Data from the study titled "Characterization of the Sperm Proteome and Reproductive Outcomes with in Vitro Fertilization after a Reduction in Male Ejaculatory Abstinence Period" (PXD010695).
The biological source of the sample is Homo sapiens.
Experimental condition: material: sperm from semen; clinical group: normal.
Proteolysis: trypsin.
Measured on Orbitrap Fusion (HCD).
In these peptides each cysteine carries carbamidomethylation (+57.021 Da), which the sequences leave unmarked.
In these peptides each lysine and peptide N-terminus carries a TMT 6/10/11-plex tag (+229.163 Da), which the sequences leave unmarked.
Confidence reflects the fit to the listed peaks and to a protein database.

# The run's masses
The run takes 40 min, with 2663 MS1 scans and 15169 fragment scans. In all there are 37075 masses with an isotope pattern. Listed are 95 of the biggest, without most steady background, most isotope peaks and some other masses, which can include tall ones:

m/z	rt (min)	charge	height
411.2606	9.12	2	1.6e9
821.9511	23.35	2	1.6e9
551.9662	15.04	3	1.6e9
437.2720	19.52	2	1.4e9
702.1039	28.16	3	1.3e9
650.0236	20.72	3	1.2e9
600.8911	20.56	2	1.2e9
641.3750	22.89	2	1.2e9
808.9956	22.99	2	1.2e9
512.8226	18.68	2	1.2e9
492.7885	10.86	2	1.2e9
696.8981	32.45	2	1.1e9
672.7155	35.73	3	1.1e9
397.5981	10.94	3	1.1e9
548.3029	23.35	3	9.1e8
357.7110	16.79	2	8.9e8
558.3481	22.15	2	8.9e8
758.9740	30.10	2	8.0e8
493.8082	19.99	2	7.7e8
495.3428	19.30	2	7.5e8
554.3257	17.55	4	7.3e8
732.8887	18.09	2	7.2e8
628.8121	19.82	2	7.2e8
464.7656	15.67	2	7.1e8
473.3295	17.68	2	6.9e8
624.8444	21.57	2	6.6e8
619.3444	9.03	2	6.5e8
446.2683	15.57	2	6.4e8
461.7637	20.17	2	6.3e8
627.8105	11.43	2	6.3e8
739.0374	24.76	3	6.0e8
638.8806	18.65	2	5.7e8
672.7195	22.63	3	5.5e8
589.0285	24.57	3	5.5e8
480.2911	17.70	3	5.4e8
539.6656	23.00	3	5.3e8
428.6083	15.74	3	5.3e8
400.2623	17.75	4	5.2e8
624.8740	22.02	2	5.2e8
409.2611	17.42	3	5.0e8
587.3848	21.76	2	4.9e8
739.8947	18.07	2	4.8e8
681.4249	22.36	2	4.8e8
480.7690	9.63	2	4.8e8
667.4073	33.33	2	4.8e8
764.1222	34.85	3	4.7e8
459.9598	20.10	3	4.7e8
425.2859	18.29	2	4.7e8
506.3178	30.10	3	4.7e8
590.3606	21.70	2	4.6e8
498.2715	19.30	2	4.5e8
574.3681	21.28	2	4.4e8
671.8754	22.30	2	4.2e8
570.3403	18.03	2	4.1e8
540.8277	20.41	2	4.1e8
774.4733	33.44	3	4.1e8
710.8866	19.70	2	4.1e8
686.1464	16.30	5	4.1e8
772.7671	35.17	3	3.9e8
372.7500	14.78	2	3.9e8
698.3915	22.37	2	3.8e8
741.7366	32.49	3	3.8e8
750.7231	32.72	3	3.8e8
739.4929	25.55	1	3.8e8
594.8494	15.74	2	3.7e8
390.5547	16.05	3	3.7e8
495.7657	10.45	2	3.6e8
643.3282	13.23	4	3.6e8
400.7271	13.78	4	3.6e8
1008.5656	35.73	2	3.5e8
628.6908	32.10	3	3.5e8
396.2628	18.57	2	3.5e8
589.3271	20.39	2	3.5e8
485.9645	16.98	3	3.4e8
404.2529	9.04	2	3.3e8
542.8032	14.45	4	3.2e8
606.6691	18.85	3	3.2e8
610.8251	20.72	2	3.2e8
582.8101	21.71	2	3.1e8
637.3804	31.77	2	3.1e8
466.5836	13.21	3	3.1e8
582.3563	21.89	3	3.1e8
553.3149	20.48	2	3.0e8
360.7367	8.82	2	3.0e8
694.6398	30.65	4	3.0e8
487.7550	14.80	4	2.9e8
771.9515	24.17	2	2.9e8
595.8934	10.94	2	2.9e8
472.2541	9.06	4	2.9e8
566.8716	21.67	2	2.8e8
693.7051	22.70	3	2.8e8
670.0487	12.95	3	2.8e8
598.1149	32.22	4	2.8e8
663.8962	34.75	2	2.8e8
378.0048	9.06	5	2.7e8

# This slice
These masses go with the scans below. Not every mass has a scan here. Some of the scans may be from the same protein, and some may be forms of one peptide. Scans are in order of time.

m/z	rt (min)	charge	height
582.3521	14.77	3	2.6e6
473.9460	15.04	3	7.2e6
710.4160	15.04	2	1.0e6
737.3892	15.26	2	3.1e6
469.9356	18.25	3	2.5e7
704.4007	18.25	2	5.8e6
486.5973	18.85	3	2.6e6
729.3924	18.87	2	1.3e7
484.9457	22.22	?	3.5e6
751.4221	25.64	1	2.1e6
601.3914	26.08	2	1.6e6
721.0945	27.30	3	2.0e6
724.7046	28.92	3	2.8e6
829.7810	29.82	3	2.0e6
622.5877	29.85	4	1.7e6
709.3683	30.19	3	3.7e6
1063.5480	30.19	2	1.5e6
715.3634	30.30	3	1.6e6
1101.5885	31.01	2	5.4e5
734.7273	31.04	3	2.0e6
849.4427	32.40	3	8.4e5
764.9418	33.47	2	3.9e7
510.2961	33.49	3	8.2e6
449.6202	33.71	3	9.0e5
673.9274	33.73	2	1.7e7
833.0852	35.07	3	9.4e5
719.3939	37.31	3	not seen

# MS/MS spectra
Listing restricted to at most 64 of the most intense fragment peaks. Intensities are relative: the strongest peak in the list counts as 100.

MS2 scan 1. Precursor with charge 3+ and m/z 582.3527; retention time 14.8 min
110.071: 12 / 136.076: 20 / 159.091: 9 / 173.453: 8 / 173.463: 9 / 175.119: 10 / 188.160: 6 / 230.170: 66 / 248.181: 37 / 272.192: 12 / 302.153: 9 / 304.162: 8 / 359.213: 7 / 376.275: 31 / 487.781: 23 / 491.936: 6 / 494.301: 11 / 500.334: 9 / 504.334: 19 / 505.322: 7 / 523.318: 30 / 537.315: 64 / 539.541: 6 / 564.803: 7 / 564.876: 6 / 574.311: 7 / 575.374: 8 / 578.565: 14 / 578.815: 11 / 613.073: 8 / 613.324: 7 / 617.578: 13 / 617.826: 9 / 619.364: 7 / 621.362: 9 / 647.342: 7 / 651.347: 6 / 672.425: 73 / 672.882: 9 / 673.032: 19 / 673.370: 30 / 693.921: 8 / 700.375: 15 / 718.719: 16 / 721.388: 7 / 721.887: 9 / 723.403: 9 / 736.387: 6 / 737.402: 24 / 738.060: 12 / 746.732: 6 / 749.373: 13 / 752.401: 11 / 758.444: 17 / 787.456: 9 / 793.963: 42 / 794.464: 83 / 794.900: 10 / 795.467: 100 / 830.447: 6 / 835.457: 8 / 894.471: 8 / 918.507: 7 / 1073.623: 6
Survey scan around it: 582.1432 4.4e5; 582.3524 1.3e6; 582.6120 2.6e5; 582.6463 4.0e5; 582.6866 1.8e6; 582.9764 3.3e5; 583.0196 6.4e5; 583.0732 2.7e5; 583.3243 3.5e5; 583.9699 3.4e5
Suggested sequence: EEEKVPAGAK
Chance of being right: 99%
Annotation: whole tag (230.17) | b1 (359.21) | y1 (376.28) | b4^2+ (487.78) | y3 (504.33) | b5^2+ (537.32) | y7^2+ (564.88) | y4 (575.37) | b7^2+ (621.36) | y5 (672.43) | y9^2+ (693.92) | b5 (1073.62)

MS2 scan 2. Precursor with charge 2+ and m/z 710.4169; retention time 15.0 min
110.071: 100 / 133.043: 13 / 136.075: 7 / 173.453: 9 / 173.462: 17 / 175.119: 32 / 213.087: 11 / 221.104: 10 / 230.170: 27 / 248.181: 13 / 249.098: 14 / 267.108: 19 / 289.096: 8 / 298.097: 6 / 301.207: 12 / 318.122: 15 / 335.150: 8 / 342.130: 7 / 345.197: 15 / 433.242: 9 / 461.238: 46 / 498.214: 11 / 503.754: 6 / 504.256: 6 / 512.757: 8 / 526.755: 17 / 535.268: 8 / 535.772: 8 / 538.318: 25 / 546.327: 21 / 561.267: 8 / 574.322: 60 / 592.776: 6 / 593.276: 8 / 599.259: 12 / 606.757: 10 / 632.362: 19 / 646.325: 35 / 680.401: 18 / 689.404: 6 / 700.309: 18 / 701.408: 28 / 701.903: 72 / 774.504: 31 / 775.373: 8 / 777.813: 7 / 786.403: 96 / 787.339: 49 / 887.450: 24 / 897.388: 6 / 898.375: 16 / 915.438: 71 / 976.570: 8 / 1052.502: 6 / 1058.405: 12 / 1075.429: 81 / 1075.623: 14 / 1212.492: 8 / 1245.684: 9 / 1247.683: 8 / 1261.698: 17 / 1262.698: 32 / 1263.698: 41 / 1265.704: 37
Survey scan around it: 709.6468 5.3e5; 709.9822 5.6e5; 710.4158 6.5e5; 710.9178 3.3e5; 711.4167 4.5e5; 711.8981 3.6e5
Suggested sequence: DVSDEKLR
Chance of being right: 99%
Annotation: y1 (175.12) | whole tag (230.17) | b1 (345.20) | y7^2+ (538.32) | b4 (646.33) | parent-H2O^2+ (701.41) | parent-NH3^2+ (701.90) | y4 (774.50) | b5 (775.37) | y6 (976.57) | y7 (1075.62)
Probable co-eluting peptide: ACLPDEHCQSTTYCR (3+, m/z 709.65): y2 (335.15) | b2 (461.24) | y3 (498.21) | b3 (574.32) | y4 (599.26) | y5 (700.31) | b5 (786.40) | y6 (787.34) | b6 (915.44) | b7 (1052.50) | y8 (1075.43) | y9 (1212.49)

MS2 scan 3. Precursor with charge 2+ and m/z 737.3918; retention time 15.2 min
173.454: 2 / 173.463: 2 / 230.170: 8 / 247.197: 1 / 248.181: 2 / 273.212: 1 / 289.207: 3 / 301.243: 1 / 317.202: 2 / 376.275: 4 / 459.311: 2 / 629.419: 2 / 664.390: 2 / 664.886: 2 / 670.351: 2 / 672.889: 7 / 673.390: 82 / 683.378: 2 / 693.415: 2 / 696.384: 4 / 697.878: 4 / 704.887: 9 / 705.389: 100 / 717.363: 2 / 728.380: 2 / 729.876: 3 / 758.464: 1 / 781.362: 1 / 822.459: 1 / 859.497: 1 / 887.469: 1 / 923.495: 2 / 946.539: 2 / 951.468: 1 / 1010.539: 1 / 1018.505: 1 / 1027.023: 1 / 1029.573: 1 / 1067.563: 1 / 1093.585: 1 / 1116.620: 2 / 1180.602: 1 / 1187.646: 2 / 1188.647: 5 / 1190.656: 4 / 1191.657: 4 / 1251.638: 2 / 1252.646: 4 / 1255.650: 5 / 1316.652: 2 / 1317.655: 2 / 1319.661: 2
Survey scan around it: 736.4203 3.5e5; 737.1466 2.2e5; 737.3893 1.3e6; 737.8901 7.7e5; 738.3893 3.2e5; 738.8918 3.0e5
Suggested sequence: SM(ox)STEGLM(ox)K
Chance of being right: 90%
Annotation: whole tag (230.17) | a1 (289.21) | b1 (317.20) | y1 (376.28) | y2-CH4SO (459.31) | y4-CH4SO (629.42) | y4 (693.42) | parent-CH4SO^2+ (705.39) | b5-CH4SO (717.36) | parent-H2O^2+ (728.38) | y5-CH4SO (758.46) | b5 (781.36) | y5 (822.46) | b7-CH4SO (887.47) | y7-CH4SO (946.54) | b7 (951.47) | y7 (1010.54)

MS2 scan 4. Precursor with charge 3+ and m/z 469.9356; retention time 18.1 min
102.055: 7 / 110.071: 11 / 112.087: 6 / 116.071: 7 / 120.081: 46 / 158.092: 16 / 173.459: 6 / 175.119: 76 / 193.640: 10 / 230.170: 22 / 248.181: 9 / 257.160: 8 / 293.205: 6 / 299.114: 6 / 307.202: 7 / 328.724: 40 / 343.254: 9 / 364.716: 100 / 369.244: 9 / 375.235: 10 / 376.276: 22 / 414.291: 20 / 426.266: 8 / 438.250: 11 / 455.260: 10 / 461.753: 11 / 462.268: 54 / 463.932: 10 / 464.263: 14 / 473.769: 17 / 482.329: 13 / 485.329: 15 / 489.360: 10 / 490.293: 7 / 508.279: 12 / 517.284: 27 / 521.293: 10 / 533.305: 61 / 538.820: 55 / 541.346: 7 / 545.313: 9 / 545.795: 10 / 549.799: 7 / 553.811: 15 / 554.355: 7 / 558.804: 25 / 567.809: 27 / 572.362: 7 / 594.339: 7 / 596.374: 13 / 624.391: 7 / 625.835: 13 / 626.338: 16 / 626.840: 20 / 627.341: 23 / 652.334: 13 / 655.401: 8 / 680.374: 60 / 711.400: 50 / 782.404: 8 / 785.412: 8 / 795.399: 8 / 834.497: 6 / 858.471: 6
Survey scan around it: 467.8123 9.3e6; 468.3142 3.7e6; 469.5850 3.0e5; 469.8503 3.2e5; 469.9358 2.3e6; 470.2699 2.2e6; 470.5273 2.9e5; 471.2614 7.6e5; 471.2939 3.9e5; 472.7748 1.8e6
Suggested sequence: RLNDFASTVR
Chance of being right: 99%
Annotation: imm(R-NH3) (112.09) | imm(F) (120.08) | y1-NH3 (158.09) | y1 (175.12) | b1^2+ (193.64) | whole tag (230.17) | y2-NH3 (257.16) | b3^2+ (307.20) | b4^2+ (364.72) | y3 (375.24) | b5^2+ (438.25) | y4 (462.27) | parent-H2O^3+ (463.93) | parent-NH3^3+ (464.26) | b6^2+ (473.77) | b2-NH3 (482.33) | b7-H2O^2+ (508.28) | b7^2+ (517.28) | y5 (533.31) | b8-H2O^2+ (558.80) | b8^2+ (567.81) | b3-NH3 (596.37) | y6 (680.37) | b4-NH3 (711.40) | y7 (795.40) | b5-NH3 (858.47)

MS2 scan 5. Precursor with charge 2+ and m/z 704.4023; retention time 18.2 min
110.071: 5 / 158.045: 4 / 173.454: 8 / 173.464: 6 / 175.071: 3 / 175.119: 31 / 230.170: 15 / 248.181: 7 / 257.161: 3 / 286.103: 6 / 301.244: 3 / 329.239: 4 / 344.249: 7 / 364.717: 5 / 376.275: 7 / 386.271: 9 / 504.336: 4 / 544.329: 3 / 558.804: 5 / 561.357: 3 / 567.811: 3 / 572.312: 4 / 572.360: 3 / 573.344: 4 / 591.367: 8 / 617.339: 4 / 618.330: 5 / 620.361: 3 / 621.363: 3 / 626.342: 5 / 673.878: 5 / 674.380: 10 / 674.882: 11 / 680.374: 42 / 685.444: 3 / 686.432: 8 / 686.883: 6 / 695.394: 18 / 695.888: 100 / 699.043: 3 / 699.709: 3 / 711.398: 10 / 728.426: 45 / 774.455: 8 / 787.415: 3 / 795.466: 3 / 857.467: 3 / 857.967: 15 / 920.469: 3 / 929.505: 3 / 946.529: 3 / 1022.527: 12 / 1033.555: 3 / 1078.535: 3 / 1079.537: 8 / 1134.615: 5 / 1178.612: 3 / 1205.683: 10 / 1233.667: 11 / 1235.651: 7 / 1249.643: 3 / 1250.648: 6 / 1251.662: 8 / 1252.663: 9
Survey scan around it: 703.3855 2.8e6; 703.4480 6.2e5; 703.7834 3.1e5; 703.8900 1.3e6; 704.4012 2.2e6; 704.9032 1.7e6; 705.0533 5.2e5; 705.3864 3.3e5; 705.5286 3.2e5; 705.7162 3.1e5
The same neutral mass as scan 4, at another charge and at about the same time. Recurring here: scan 4's b8^2+, y1 and y6.
Suggested sequence: RLNDFASTVR
Chance of being right: 99%
Annotation: y1 (175.12) | whole tag (230.17) | y2-NH3 (257.16) | b1 (386.27) | b8-H2O^2+ (558.80) | b8^2+ (567.81) | b9^2+ (617.34) | y6 (680.37) | parent-H2O^2+ (695.39) | parent-NH3^2+ (695.89) | b4-NH3 (711.40) | b4 (728.43) | b6-NH3 (929.51) | b6 (946.53) | y9 (1022.53) | b7 (1033.56) | b8 (1134.62) | a9 (1205.68) | b9 (1233.67)

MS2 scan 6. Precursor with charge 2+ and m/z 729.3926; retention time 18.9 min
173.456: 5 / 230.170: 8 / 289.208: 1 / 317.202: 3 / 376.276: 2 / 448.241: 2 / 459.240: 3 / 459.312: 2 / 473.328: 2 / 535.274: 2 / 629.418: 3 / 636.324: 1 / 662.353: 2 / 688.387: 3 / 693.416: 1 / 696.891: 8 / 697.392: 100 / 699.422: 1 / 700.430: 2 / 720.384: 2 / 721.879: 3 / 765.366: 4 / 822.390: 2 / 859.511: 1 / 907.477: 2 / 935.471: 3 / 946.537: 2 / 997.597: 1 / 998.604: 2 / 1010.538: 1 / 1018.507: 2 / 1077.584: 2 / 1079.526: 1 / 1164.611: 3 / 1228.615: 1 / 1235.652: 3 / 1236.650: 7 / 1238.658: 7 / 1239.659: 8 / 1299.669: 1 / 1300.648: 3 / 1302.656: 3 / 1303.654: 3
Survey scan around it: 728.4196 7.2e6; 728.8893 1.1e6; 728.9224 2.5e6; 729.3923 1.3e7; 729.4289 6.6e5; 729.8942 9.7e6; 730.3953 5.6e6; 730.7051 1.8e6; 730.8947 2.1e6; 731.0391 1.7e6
Relative to scan 3, this peptide measures about 16.00 Da lighter. Shared peaks include that scan's b1, y1, y4 and y7. Shifted by that mass: that scan's b5 to 765.37, b7 to 935.47.
Suggested sequence: SMSTEGLM(ox)K
Chance of being right: 90%
Annotation: whole tag (230.17) | a1 (289.21) | b1 (317.20) | y1 (376.28) | b2 (448.24) | y2-CH4SO (459.31) | b3 (535.27) | y4-CH4SO (629.42) | b4 (636.32) | y4 (693.42) | parent-CH4SO^2+ (697.39) | parent-H2O^2+ (720.38) | b5 (765.37) | b6 (822.39) | y6-CH4SO (859.51) | a7 (907.48) | b7 (935.47) | y7-CH4SO (946.54) | y7 (1010.54) | b8-CH4SO (1018.51) | y8-CH4SO (1077.58)

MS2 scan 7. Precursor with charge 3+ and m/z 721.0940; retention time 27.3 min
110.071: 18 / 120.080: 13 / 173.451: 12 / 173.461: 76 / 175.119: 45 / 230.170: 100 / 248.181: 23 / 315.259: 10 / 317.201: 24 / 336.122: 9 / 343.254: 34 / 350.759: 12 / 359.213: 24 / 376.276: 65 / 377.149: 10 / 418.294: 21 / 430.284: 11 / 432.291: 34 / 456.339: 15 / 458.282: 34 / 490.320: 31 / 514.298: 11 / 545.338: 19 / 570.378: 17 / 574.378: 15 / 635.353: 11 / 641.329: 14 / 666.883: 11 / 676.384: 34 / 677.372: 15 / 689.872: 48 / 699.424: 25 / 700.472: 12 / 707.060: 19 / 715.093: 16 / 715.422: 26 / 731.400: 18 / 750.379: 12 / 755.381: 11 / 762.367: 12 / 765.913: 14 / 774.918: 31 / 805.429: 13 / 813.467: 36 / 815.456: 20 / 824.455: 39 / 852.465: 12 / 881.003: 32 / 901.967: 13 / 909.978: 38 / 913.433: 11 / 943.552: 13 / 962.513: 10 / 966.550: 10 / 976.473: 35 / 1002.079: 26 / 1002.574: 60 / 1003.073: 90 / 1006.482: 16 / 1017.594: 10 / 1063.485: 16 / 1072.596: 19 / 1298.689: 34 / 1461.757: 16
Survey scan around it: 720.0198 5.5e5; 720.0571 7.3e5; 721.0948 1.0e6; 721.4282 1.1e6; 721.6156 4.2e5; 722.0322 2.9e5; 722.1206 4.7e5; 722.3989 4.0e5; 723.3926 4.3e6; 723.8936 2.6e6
Suggested sequence: LKYPEENESVLLLR
Chance of being right: 99%
Annotation: y1 (175.12) | whole tag (230.17) | a1 (315.26) | b1 (343.25) | b2^2+ (350.76) | b3^2+ (432.29) | b5^2+ (545.34) | y11-NH3^2+ (641.33) | b7^2+ (666.88) | y6 (700.47) | parent-H2O^3+ (715.09) | parent-NH3^3+ (715.42) | b8^2+ (731.40) | b9-H2O^2+ (765.91) | b9^2+ (774.92) | b10-H2O^2+ (815.46) | b10^2+ (824.46) | b11^2+ (881.00) | y8 (943.55) | y9 (1072.60) | y11 (1298.69) | y12 (1461.76)

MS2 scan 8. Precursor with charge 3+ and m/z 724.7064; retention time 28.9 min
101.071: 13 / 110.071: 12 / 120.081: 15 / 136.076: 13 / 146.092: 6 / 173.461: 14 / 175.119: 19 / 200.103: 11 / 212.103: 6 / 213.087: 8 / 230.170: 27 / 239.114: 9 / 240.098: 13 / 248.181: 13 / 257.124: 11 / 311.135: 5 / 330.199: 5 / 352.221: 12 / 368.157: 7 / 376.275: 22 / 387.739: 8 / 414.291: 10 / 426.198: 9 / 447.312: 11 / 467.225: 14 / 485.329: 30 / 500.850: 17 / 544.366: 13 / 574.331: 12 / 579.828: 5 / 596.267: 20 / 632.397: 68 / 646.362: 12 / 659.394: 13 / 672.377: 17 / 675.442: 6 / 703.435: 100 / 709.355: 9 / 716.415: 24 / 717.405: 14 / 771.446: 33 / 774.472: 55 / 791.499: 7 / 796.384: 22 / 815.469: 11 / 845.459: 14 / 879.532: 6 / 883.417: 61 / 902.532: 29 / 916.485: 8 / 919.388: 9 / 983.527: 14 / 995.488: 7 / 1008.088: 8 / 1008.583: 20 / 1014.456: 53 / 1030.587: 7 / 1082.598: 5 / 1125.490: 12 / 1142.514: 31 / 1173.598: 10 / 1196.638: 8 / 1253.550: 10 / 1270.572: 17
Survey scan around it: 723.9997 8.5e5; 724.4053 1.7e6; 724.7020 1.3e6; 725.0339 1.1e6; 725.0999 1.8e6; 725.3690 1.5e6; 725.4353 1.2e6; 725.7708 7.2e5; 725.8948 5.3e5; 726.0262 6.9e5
Suggested sequence: ALAFAAQQQMSSIEYER
Chance of being right: 99%
Annotation: imm(Q) (101.07) | imm(F) (120.08) | imm(Y) (136.08) | y1 (175.12) | internal AQ (200.10) | whole tag (230.17) | internal QQ (257.12) | b2 (414.29) | y3 (467.23) | b3 (485.33) | y4 (596.27) | b4 (632.40) | a5 (675.44) | b5 (703.44) | y5 (709.36) | b6 (774.47) | y6 (796.38) | y7 (883.42) | b7 (902.53) | y8 (1014.46) | b8 (1030.59) | y9-NH3 (1125.49) | y9 (1142.51) | y10-NH3 (1253.55) | y10 (1270.57)

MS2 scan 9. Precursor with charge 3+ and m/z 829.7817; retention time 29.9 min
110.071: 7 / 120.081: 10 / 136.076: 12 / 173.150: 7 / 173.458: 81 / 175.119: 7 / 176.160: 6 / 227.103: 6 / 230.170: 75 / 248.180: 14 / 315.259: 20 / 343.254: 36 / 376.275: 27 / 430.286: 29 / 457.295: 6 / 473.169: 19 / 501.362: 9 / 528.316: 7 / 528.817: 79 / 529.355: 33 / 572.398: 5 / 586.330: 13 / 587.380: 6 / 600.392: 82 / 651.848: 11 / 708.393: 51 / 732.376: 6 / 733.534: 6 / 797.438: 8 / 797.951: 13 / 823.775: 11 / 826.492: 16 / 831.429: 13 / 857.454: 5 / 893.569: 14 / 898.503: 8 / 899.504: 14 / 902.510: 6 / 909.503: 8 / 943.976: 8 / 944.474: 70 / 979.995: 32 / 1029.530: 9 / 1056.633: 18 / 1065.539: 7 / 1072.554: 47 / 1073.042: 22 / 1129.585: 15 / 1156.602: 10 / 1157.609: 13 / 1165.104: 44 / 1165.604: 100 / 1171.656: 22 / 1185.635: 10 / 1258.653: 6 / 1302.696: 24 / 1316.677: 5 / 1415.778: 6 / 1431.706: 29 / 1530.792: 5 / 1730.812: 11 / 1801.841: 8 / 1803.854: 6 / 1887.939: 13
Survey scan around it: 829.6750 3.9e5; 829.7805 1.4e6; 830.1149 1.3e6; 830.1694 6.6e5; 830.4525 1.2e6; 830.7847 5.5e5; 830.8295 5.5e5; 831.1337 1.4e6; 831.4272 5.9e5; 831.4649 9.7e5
Suggested sequence: LSVAPEMDIMDYCKK
Chance of being right: 99%
Annotation: imm(Y) (136.08) | internal PE (227.10) | whole tag (230.17) | a1 (315.26) | b1 (343.25) | y1 (376.28) | b2 (430.29) | internal PEMD (473.17) | a3 (501.36) | y4^2+ (528.82) | b3 (529.36) | a4 (572.40) | y5^2+ (586.33) | b4 (600.39) | y6^2+ (651.85) | y7^2+ (708.39) | y2 (733.53) | parent-H2O^3+ (823.78) | b6 (826.49) | y9^2+ (831.43) | y3 (893.57) | y11^2+ (944.47) | y12^2+ (980.00) | y13^2+ (1029.53) | y4 (1056.63) | b8 (1072.55) | y14^2+ (1073.04) | y5 (1171.66) | b9 (1185.64) | y6 (1302.70) | b10 (1316.68) | y7 (1415.78) | b11 (1431.71) | y8 (1530.79) | y11 (1887.94)

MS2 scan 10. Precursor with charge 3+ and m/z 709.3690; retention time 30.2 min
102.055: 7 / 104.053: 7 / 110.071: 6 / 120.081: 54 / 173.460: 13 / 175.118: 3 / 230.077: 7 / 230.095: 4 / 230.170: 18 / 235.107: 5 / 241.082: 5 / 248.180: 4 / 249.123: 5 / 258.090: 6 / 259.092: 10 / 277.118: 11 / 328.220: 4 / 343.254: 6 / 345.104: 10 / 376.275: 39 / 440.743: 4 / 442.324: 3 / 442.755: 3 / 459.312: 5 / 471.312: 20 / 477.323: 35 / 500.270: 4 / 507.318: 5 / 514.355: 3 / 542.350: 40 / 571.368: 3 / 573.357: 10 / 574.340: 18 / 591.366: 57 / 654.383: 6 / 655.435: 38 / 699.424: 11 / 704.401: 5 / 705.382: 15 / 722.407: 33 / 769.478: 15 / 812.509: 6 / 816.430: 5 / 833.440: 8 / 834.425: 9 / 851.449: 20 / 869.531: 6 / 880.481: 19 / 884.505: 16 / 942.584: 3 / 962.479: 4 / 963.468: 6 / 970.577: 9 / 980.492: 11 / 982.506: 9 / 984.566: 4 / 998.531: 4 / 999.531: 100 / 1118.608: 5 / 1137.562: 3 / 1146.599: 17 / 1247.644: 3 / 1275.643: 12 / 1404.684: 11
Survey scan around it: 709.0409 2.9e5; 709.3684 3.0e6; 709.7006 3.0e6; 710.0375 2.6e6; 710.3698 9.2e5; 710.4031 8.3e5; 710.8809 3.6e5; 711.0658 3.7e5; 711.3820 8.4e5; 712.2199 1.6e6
Suggested sequence: LQALNDDFEEMNTK
Chance of being right: 99%
Annotation: imm(E) (102.06) | imm(M) (104.05) | imm(F) (120.08) | internal ND (230.08) | whole tag (230.17) | internal EE-H2O (241.08) | internal FE-CO (249.12) | internal EE (259.09) | internal FE (277.12) | b1 (343.25) | internal NDD (345.10) | y1 (376.28) | y2-H2O (459.31) | b2 (471.31) | y2 (477.32) | a3 (514.36) | b3 (542.35) | y3-H2O (573.36) | y3-NH3 (574.34) | y3 (591.37) | b4 (655.44) | y4-H2O (704.40) | y4-NH3 (705.38) | y4 (722.41) | b5 (769.48) | y5-H2O (833.44) | y5-NH3 (834.43) | y5 (851.45) | b6 (884.51) | y6-H2O (962.48) | y6-NH3 (963.47) | y6 (980.49) | b7-NH3 (982.51) | b7 (999.53) | a8 (1118.61) | b8 (1146.60) | a9 (1247.64) | b9 (1275.64) | b10 (1404.68)

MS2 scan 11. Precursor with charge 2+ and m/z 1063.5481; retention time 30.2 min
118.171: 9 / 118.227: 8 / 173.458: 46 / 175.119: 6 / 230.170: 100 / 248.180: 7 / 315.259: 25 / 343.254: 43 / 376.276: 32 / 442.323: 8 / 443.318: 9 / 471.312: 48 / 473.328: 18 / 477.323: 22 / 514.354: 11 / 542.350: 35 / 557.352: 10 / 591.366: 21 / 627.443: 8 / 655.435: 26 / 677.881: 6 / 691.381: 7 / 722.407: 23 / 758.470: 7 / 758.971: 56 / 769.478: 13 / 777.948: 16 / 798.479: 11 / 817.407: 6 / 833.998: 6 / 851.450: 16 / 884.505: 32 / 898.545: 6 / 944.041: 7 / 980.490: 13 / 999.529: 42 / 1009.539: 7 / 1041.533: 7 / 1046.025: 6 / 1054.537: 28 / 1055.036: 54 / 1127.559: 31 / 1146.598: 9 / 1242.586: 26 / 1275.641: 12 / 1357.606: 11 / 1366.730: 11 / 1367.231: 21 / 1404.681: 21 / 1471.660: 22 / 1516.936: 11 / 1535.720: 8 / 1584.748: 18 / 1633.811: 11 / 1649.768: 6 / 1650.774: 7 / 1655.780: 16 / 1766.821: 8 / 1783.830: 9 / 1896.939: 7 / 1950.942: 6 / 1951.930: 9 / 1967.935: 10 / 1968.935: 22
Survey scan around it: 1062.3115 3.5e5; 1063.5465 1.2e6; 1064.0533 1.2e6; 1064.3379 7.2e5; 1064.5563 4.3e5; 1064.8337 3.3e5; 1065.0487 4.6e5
The same neutral mass as scan 10, at another charge and at about the same time. Recurring here: scan 10's b9, b10, y1, y2, y3, y4, y5 and y6.
Suggested sequence: LQALNDDFEEMNTK
Chance of being right: 99%
Annotation: whole tag (230.17) | a1 (315.26) | b1 (343.25) | y1 (376.28) | a2 (443.32) | b2 (471.31) | y2 (477.32) | a3 (514.35) | b3 (542.35) | y3 (591.37) | a4 (627.44) | b4 (655.44) | y4 (722.41) | b5 (769.48) | y5 (851.45) | b6 (884.51) | y6 (980.49) | b7 (999.53) | parent-H2O^2+ (1054.54) | parent-NH3^2+ (1055.04) | y7 (1127.56) | b8 (1146.60) | y8 (1242.59) | b9 (1275.64) | y9 (1357.61) | b10 (1404.68) | y10 (1471.66) | b11 (1535.72) | y11 (1584.75) | b12 (1649.77) | b12 M+1 (1650.77) | y12 (1655.78) | y13-NH3 (1766.82) | y13 (1783.83)

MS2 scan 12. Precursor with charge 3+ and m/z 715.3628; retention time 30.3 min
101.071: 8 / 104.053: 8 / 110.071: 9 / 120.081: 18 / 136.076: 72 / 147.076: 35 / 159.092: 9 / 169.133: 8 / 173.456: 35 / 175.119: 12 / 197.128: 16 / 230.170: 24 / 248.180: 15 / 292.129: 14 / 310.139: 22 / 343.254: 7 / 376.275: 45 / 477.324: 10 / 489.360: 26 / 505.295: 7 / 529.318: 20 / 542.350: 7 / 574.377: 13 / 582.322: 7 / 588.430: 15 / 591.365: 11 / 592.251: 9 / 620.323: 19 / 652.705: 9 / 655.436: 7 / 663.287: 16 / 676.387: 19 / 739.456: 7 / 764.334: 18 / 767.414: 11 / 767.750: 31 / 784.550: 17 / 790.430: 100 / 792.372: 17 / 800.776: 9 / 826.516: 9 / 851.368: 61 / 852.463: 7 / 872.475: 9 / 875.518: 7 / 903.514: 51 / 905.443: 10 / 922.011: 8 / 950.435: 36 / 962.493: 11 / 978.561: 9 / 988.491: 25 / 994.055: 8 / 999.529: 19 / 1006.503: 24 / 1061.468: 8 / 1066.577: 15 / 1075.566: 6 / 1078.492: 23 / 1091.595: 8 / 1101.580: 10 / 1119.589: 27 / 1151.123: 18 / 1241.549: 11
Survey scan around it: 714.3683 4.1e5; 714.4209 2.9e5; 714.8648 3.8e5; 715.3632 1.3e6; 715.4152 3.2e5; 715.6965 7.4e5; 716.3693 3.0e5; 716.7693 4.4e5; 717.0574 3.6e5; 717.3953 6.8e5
Suggested sequence: LADFNIYQVSTAEQCR
Chance of being right: 99%
Annotation: imm(Q) (101.07) | imm(F) (120.08) | imm(Y) (136.08) | y1 (175.12) | whole tag (230.17) | internal YQ (292.13) | b1 (343.25) | b3 (529.32) | y4 (592.25) | y5 (663.29) | b4 (676.39) | y6 (764.33) | b5 (790.43) | y7 (851.37) | a6 (875.52) | b6 (903.51) | y8 (950.44) | y9-NH3 (1061.47) | b7 (1066.58) | y9 (1078.49) | y10 (1241.55)

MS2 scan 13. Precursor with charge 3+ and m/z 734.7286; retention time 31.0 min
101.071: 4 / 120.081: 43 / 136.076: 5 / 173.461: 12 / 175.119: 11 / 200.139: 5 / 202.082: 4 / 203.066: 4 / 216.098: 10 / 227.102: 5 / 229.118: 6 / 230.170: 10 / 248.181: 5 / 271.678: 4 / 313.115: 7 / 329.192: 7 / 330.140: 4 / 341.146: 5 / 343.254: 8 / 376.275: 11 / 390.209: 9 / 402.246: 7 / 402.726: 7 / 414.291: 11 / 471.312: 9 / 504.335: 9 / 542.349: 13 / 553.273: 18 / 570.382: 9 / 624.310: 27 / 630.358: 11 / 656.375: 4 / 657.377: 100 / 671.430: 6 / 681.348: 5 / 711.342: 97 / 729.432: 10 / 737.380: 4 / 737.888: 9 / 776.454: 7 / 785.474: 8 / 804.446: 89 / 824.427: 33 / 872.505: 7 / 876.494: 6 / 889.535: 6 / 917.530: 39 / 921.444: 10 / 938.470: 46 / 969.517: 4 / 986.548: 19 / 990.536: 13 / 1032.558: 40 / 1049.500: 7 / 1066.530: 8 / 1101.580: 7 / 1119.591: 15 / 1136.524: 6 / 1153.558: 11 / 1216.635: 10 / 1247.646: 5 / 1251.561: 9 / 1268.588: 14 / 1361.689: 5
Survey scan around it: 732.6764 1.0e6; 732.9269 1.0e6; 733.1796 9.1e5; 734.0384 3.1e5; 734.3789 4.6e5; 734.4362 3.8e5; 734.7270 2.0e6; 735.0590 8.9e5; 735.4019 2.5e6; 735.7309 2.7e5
Suggested sequence: LQVTNSNPENFVLDINR
Chance of being right: 99%
Annotation: imm(Q) (101.07) | imm(F) (120.08) | y1 (175.12) | whole tag (230.17) | internal NPE (341.15) | b1 (343.25) | y3 (402.25) | b2 (471.31) | b3 (570.38) | y5 (630.36) | b4 (671.43) | y6 (729.43) | b5 (785.47) | b6 (872.51) | y7 (876.49) | b7-NH3 (969.52) | b7 (986.55) | y8 (990.54) | y9-H2O (1101.58) | y10 (1216.64)

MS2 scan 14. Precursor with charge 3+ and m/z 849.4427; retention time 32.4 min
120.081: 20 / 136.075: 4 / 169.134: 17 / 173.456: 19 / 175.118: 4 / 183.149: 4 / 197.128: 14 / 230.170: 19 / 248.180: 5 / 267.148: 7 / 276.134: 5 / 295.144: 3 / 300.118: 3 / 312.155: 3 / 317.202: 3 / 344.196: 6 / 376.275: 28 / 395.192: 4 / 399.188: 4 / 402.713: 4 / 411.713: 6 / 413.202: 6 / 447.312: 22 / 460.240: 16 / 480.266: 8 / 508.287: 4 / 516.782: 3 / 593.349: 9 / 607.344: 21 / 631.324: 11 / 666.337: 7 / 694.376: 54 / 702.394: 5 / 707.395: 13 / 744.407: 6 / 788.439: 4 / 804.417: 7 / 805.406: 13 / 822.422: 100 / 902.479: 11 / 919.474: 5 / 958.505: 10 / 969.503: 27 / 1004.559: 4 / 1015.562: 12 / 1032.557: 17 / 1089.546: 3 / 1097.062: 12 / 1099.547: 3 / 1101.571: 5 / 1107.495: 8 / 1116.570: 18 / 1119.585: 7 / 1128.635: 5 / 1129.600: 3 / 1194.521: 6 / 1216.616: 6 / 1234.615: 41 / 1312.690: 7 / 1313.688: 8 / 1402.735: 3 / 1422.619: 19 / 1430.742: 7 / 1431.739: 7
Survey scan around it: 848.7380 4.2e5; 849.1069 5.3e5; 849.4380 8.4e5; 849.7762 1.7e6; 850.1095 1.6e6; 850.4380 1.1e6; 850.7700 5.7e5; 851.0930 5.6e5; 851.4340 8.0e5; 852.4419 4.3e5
Suggested sequence: SYLNDPISDPVFFQSCAK
Chance of being right: 98%
Annotation: imm(F) (120.08) | imm(Y) (136.08) | internal PV-CO (169.13) | internal PV (197.13) | whole tag (230.17) | internal FF-CO (267.15) | internal FQ (276.13) | internal FF (295.14) | internal SDP (300.12) | internal DPV (312.16) | b1 (317.20) | internal PVF (344.20) | y1 (376.28) | internal SDPV (399.19) | y5-H2O^2+ (402.71) | internal DPIS (413.20) | y2 (447.31) | b2 (480.27) | b3 (593.35) | y3 (607.34) | y4 (694.38) | b4 (707.40) | b5 (822.42) | b6 (919.47) | y6 (969.50) | a7 (1004.56) | b7 (1032.56) | y7-NH3 (1099.55) | b8-H2O (1101.57) | y7 (1116.57) | b8 (1119.59) | b9-H2O (1216.62) | b9 (1234.62) | y9 (1312.69) | y9 M+1 (1313.69) | a11 (1402.74) | b11 (1430.74) | b11 M+1 (1431.74)

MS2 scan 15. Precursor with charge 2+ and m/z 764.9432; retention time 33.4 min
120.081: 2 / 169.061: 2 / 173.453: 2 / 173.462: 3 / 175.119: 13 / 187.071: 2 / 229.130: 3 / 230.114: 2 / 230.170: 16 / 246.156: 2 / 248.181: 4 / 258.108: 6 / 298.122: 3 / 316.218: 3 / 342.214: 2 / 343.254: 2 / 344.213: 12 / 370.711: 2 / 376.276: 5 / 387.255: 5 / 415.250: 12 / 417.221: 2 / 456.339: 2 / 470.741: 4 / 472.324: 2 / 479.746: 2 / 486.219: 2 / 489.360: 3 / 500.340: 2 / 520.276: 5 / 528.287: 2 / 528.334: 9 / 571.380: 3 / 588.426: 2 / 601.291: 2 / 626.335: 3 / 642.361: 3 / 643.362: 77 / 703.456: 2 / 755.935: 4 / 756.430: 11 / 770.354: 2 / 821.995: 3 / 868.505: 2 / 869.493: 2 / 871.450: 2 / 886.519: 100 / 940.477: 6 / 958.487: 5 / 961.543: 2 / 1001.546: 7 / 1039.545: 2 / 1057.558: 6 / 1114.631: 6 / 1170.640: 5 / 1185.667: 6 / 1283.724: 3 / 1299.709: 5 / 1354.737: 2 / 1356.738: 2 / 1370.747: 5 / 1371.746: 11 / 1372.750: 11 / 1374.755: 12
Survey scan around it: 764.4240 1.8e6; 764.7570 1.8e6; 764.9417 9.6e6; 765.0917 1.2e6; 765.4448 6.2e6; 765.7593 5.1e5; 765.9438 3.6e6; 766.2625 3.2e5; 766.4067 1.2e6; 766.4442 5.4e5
Suggested sequence: NALDPMSVLLAR
Chance of being right: 99%
Annotation: y1 (175.12) | y2-NH3 (229.13) | whole tag (230.17) | y2 (246.16) | a1 (316.22) | y3-NH3 (342.21) | b1 (344.21) | a2 (387.26) | b2 (415.25) | y4 (472.32) | a3 (500.34) | internal PMSVL (528.29) | b3 (528.33) | b4-NH3 (626.34) | b4 (643.36) | parent-H2O^2+ (755.94) | parent-NH3^2+ (756.43) | y8-H2O (868.51) | y8-NH3 (869.49) | b6 (871.45) | y8 (886.52) | b7-H2O (940.48) | b7 (958.49) | y9 (1001.55) | b8-H2O (1039.55) | b8 (1057.56) | y10 (1114.63) | b9 (1170.64) | y11 (1185.67) | b10 (1283.72)

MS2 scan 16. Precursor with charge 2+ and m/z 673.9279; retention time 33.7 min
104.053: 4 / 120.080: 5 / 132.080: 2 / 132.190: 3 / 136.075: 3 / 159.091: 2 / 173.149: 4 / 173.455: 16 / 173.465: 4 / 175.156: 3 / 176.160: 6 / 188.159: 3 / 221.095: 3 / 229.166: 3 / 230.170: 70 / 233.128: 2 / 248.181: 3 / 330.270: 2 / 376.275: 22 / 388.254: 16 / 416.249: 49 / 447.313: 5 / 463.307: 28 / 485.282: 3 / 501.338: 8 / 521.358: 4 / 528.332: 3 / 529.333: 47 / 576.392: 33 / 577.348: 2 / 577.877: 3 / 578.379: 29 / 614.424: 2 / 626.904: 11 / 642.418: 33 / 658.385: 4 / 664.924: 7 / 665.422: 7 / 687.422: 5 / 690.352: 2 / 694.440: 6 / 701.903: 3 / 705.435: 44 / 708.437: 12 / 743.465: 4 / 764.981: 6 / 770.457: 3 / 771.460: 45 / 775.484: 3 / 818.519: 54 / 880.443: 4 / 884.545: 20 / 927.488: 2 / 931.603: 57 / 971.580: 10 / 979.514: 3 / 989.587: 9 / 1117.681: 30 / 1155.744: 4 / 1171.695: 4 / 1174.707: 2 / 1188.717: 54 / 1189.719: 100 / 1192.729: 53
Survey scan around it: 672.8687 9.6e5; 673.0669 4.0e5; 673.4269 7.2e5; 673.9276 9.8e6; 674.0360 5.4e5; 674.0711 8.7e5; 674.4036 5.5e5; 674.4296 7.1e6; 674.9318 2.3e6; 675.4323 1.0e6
Suggested sequence: WLLELSK
Chance of being right: 99%
Annotation: imm(W) (159.09) | whole tag (230.17) | y1 (376.28) | a1 (388.25) | b1 (416.25) | y2 (463.31) | a2 (501.34) | b2 (529.33) | y3 (576.39) | a3 (614.42) | b3 (642.42) | parent-H2O^2+ (664.92) | parent-H2O^2+ M+1 (665.42) | y4-H2O (687.42) | y4 (705.44) | a4 (743.47) | b4 (771.46) | y5 (818.52) | b5 (884.55) | y6 (931.60) | b6 (971.58)

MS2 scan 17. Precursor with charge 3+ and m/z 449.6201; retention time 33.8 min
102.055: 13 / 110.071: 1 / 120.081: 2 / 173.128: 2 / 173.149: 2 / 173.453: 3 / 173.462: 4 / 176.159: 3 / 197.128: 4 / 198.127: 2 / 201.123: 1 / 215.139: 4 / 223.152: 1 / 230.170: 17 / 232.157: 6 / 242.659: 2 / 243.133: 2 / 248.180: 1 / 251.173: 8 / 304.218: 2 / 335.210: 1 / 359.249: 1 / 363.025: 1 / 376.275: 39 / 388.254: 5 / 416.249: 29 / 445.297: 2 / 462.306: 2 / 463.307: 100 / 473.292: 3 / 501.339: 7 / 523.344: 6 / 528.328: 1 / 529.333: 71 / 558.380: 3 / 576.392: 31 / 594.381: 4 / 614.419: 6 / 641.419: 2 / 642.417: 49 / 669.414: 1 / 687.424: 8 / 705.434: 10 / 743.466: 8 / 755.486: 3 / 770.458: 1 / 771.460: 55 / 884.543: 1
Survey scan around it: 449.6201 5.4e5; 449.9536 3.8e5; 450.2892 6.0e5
Same neutral mass as scan 16, in a different charge state and at about the same time. Recurring here: that scan's b2, b3, b4, b5, y1, y2, y3 and y4.
Suggested sequence: WLLELSK
Chance of being right: 99%
Annotation: imm(E) (102.06) | internal LS-CO (173.13) | internal LS (201.12) | internal LE-CO (215.14) | y2-H2O^2+ (223.15) | whole tag (230.17) | y2^2+ (232.16) | internal LE (243.13) | y1-NH3 (359.25) | y1 (376.28) | a1 (388.25) | b1 (416.25) | y2-H2O (445.30) | y2 (463.31) | a2 (501.34) | b2 (529.33) | y3-H2O (558.38) | y3 (576.39) | a3 (614.42) | b3 (642.42) | y4-H2O (687.42) | y4 (705.43) | a4 (743.47) | b4 (771.46) | b5 (884.54)

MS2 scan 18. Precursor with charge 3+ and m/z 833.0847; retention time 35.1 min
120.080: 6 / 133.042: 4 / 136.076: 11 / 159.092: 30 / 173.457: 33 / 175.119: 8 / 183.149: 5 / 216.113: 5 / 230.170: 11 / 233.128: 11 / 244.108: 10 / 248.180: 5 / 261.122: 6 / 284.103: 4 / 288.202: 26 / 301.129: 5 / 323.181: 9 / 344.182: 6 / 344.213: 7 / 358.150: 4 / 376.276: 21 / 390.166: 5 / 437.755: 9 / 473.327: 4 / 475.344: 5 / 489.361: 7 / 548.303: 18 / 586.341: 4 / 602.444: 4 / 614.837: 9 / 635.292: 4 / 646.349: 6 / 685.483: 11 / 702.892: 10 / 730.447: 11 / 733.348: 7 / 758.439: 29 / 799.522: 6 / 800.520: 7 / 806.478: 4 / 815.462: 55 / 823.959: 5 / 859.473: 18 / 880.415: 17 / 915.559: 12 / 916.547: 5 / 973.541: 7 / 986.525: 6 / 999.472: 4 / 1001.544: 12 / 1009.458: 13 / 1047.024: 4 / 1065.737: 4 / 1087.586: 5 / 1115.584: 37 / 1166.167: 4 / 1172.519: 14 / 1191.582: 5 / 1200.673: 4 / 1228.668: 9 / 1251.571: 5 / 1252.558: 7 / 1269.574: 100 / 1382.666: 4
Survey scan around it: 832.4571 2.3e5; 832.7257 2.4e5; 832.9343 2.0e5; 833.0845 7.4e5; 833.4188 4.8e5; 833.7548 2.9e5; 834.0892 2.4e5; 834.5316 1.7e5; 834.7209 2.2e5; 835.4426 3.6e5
Suggested sequence: NFGPLGWNIPYEFNESDLR
Chance of being right: 99%
Annotation: imm(F) (120.08) | imm(Y) (136.08) | imm(W) (159.09) | y1 (175.12) | internal GW-CO (216.11) | whole tag (230.17) | internal PY-CO (233.13) | internal GW (244.11) | internal PY (261.12) | y2 (288.20) | internal WN (301.13) | b1 (344.21) | internal GWN (358.15) | internal PYE (390.17) | b3 (548.30) | y10^2+ (635.29) | a5 (730.45) | y6 (733.35) | b5 (758.44) | b6 (815.46) | y7 (880.42) | a7 (973.54) | b7 (1001.54) | y8 (1009.46) | a8 (1087.59) | b8 (1115.58) | y9 (1172.52) | a9 (1200.67) | b9 (1228.67) | y10-H2O (1251.57) | y10-NH3 (1252.56) | y10 (1269.57) | y11 (1382.67)

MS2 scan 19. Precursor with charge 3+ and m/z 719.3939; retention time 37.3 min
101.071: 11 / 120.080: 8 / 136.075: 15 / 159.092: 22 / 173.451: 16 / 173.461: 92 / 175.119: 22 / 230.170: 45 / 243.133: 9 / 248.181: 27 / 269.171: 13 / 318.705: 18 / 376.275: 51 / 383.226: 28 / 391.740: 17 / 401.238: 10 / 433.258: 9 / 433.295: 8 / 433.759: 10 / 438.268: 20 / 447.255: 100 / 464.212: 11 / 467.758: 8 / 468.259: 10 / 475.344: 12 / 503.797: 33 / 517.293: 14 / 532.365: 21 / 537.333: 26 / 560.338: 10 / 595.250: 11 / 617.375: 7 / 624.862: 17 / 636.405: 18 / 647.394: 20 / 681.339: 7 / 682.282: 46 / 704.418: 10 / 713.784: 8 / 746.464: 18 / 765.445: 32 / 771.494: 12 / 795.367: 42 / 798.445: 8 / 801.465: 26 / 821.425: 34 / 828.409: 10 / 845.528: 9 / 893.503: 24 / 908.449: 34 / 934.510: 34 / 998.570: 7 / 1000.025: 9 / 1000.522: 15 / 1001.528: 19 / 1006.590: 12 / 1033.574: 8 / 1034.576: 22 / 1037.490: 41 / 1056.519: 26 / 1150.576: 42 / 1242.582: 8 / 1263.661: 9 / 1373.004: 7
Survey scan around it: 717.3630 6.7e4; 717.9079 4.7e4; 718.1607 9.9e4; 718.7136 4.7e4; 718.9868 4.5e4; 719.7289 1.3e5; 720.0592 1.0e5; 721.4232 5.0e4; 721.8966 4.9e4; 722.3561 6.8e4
Suggested sequence: AHVVEQIIELLSMSSDR
Chance of being right: 99%
Annotation: imm(Q) (101.07) | y1 (175.12) | whole tag (230.17) | internal IE (243.13) | b3^2+ (269.17) | b4^2+ (318.71) | b5^2+ (383.23) | b2 (438.27) | b6^2+ (447.26) | y4 (464.21) | b7^2+ (503.80) | b3 (537.33) | b8^2+ (560.34) | y5 (595.25) | b9^2+ (624.86) | b4 (636.41) | y6 (682.28) | b5 (765.45) | y7 (795.37) | b6 (893.50) | y8 (908.45) | b7 (1006.59) | y9 (1037.49) | y10 (1150.58) | y11 (1263.66)

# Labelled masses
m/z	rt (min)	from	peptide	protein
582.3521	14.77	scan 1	EEEKVPAGAK	DNAH3
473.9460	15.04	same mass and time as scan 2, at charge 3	DVSDEKLR	CS
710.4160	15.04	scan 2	DVSDEKLR	CS
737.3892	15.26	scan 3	SM(ox)STEGLM(ox)K	CS
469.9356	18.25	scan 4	RLNDFASTVR	COX5A
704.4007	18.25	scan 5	RLNDFASTVR	COX5A
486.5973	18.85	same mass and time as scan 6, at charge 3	SMSTEGLM(ox)K	CS
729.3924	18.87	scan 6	SMSTEGLM(ox)K	CS
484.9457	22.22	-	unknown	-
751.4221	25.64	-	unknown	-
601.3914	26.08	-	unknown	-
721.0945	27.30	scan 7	LKYPEENESVLLLR	DNAH3
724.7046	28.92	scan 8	ALAFAAQQQMSSIEYER	CFAP47
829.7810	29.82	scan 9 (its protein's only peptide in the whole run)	LSVAPEMDIMDYCKK	OTULIN (rests on one peptide)
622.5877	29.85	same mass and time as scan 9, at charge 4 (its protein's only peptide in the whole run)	LSVAPEMDIMDYCKK	OTULIN (rests on one peptide)
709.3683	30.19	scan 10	LQALNDDFEEMNTK	DNAH3
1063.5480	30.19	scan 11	LQALNDDFEEMNTK	DNAH3
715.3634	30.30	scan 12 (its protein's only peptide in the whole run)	LADFNIYQVSTAEQCR	BLTP3B (rests on one peptide)
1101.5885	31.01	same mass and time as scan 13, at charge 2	LQVTNSNPENFVLDINR	CFAP47
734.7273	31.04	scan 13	LQVTNSNPENFVLDINR	CFAP47
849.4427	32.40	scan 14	SYLNDPISDPVFFQSCAK	DNAH3
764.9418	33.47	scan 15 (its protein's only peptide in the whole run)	NALDPMSVLLAR	PRCP (rests on one peptide)
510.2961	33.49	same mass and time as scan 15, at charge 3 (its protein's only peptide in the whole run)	NALDPMSVLLAR	PRCP (rests on one peptide)
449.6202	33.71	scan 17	WLLELSK	AGL
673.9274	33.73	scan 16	WLLELSK	AGL
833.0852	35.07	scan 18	NFGPLGWNIPYEFNESDLR	DNAH3
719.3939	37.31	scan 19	AHVVEQIIELLSMSSDR	CFAP47

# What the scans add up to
- Scans 1, 7, 10, 11, 14 and 18: 5 peptides of Dynein axonemal heavy chain 3 (DNAH3, Q8TD57). These scans cover residues 1618-1631, 2033-2042, 2936-2949, 3646-3663 and 3686-3704 of its 4116 residues.
- Scans 2, 3 and 6: 2 peptides of Citrate synthase, mitochondrial (CS, O75390). These scans cover residues 322-329 and 451-459 of its 466 residues.
- Scans 8, 13 and 19: 3 peptides of Cilia- and flagella-associated protein 47 (CFAP47, Q6ZTR5). These scans cover residues 234-250, 2180-2196 and 2675-2691 of its 3187 residues.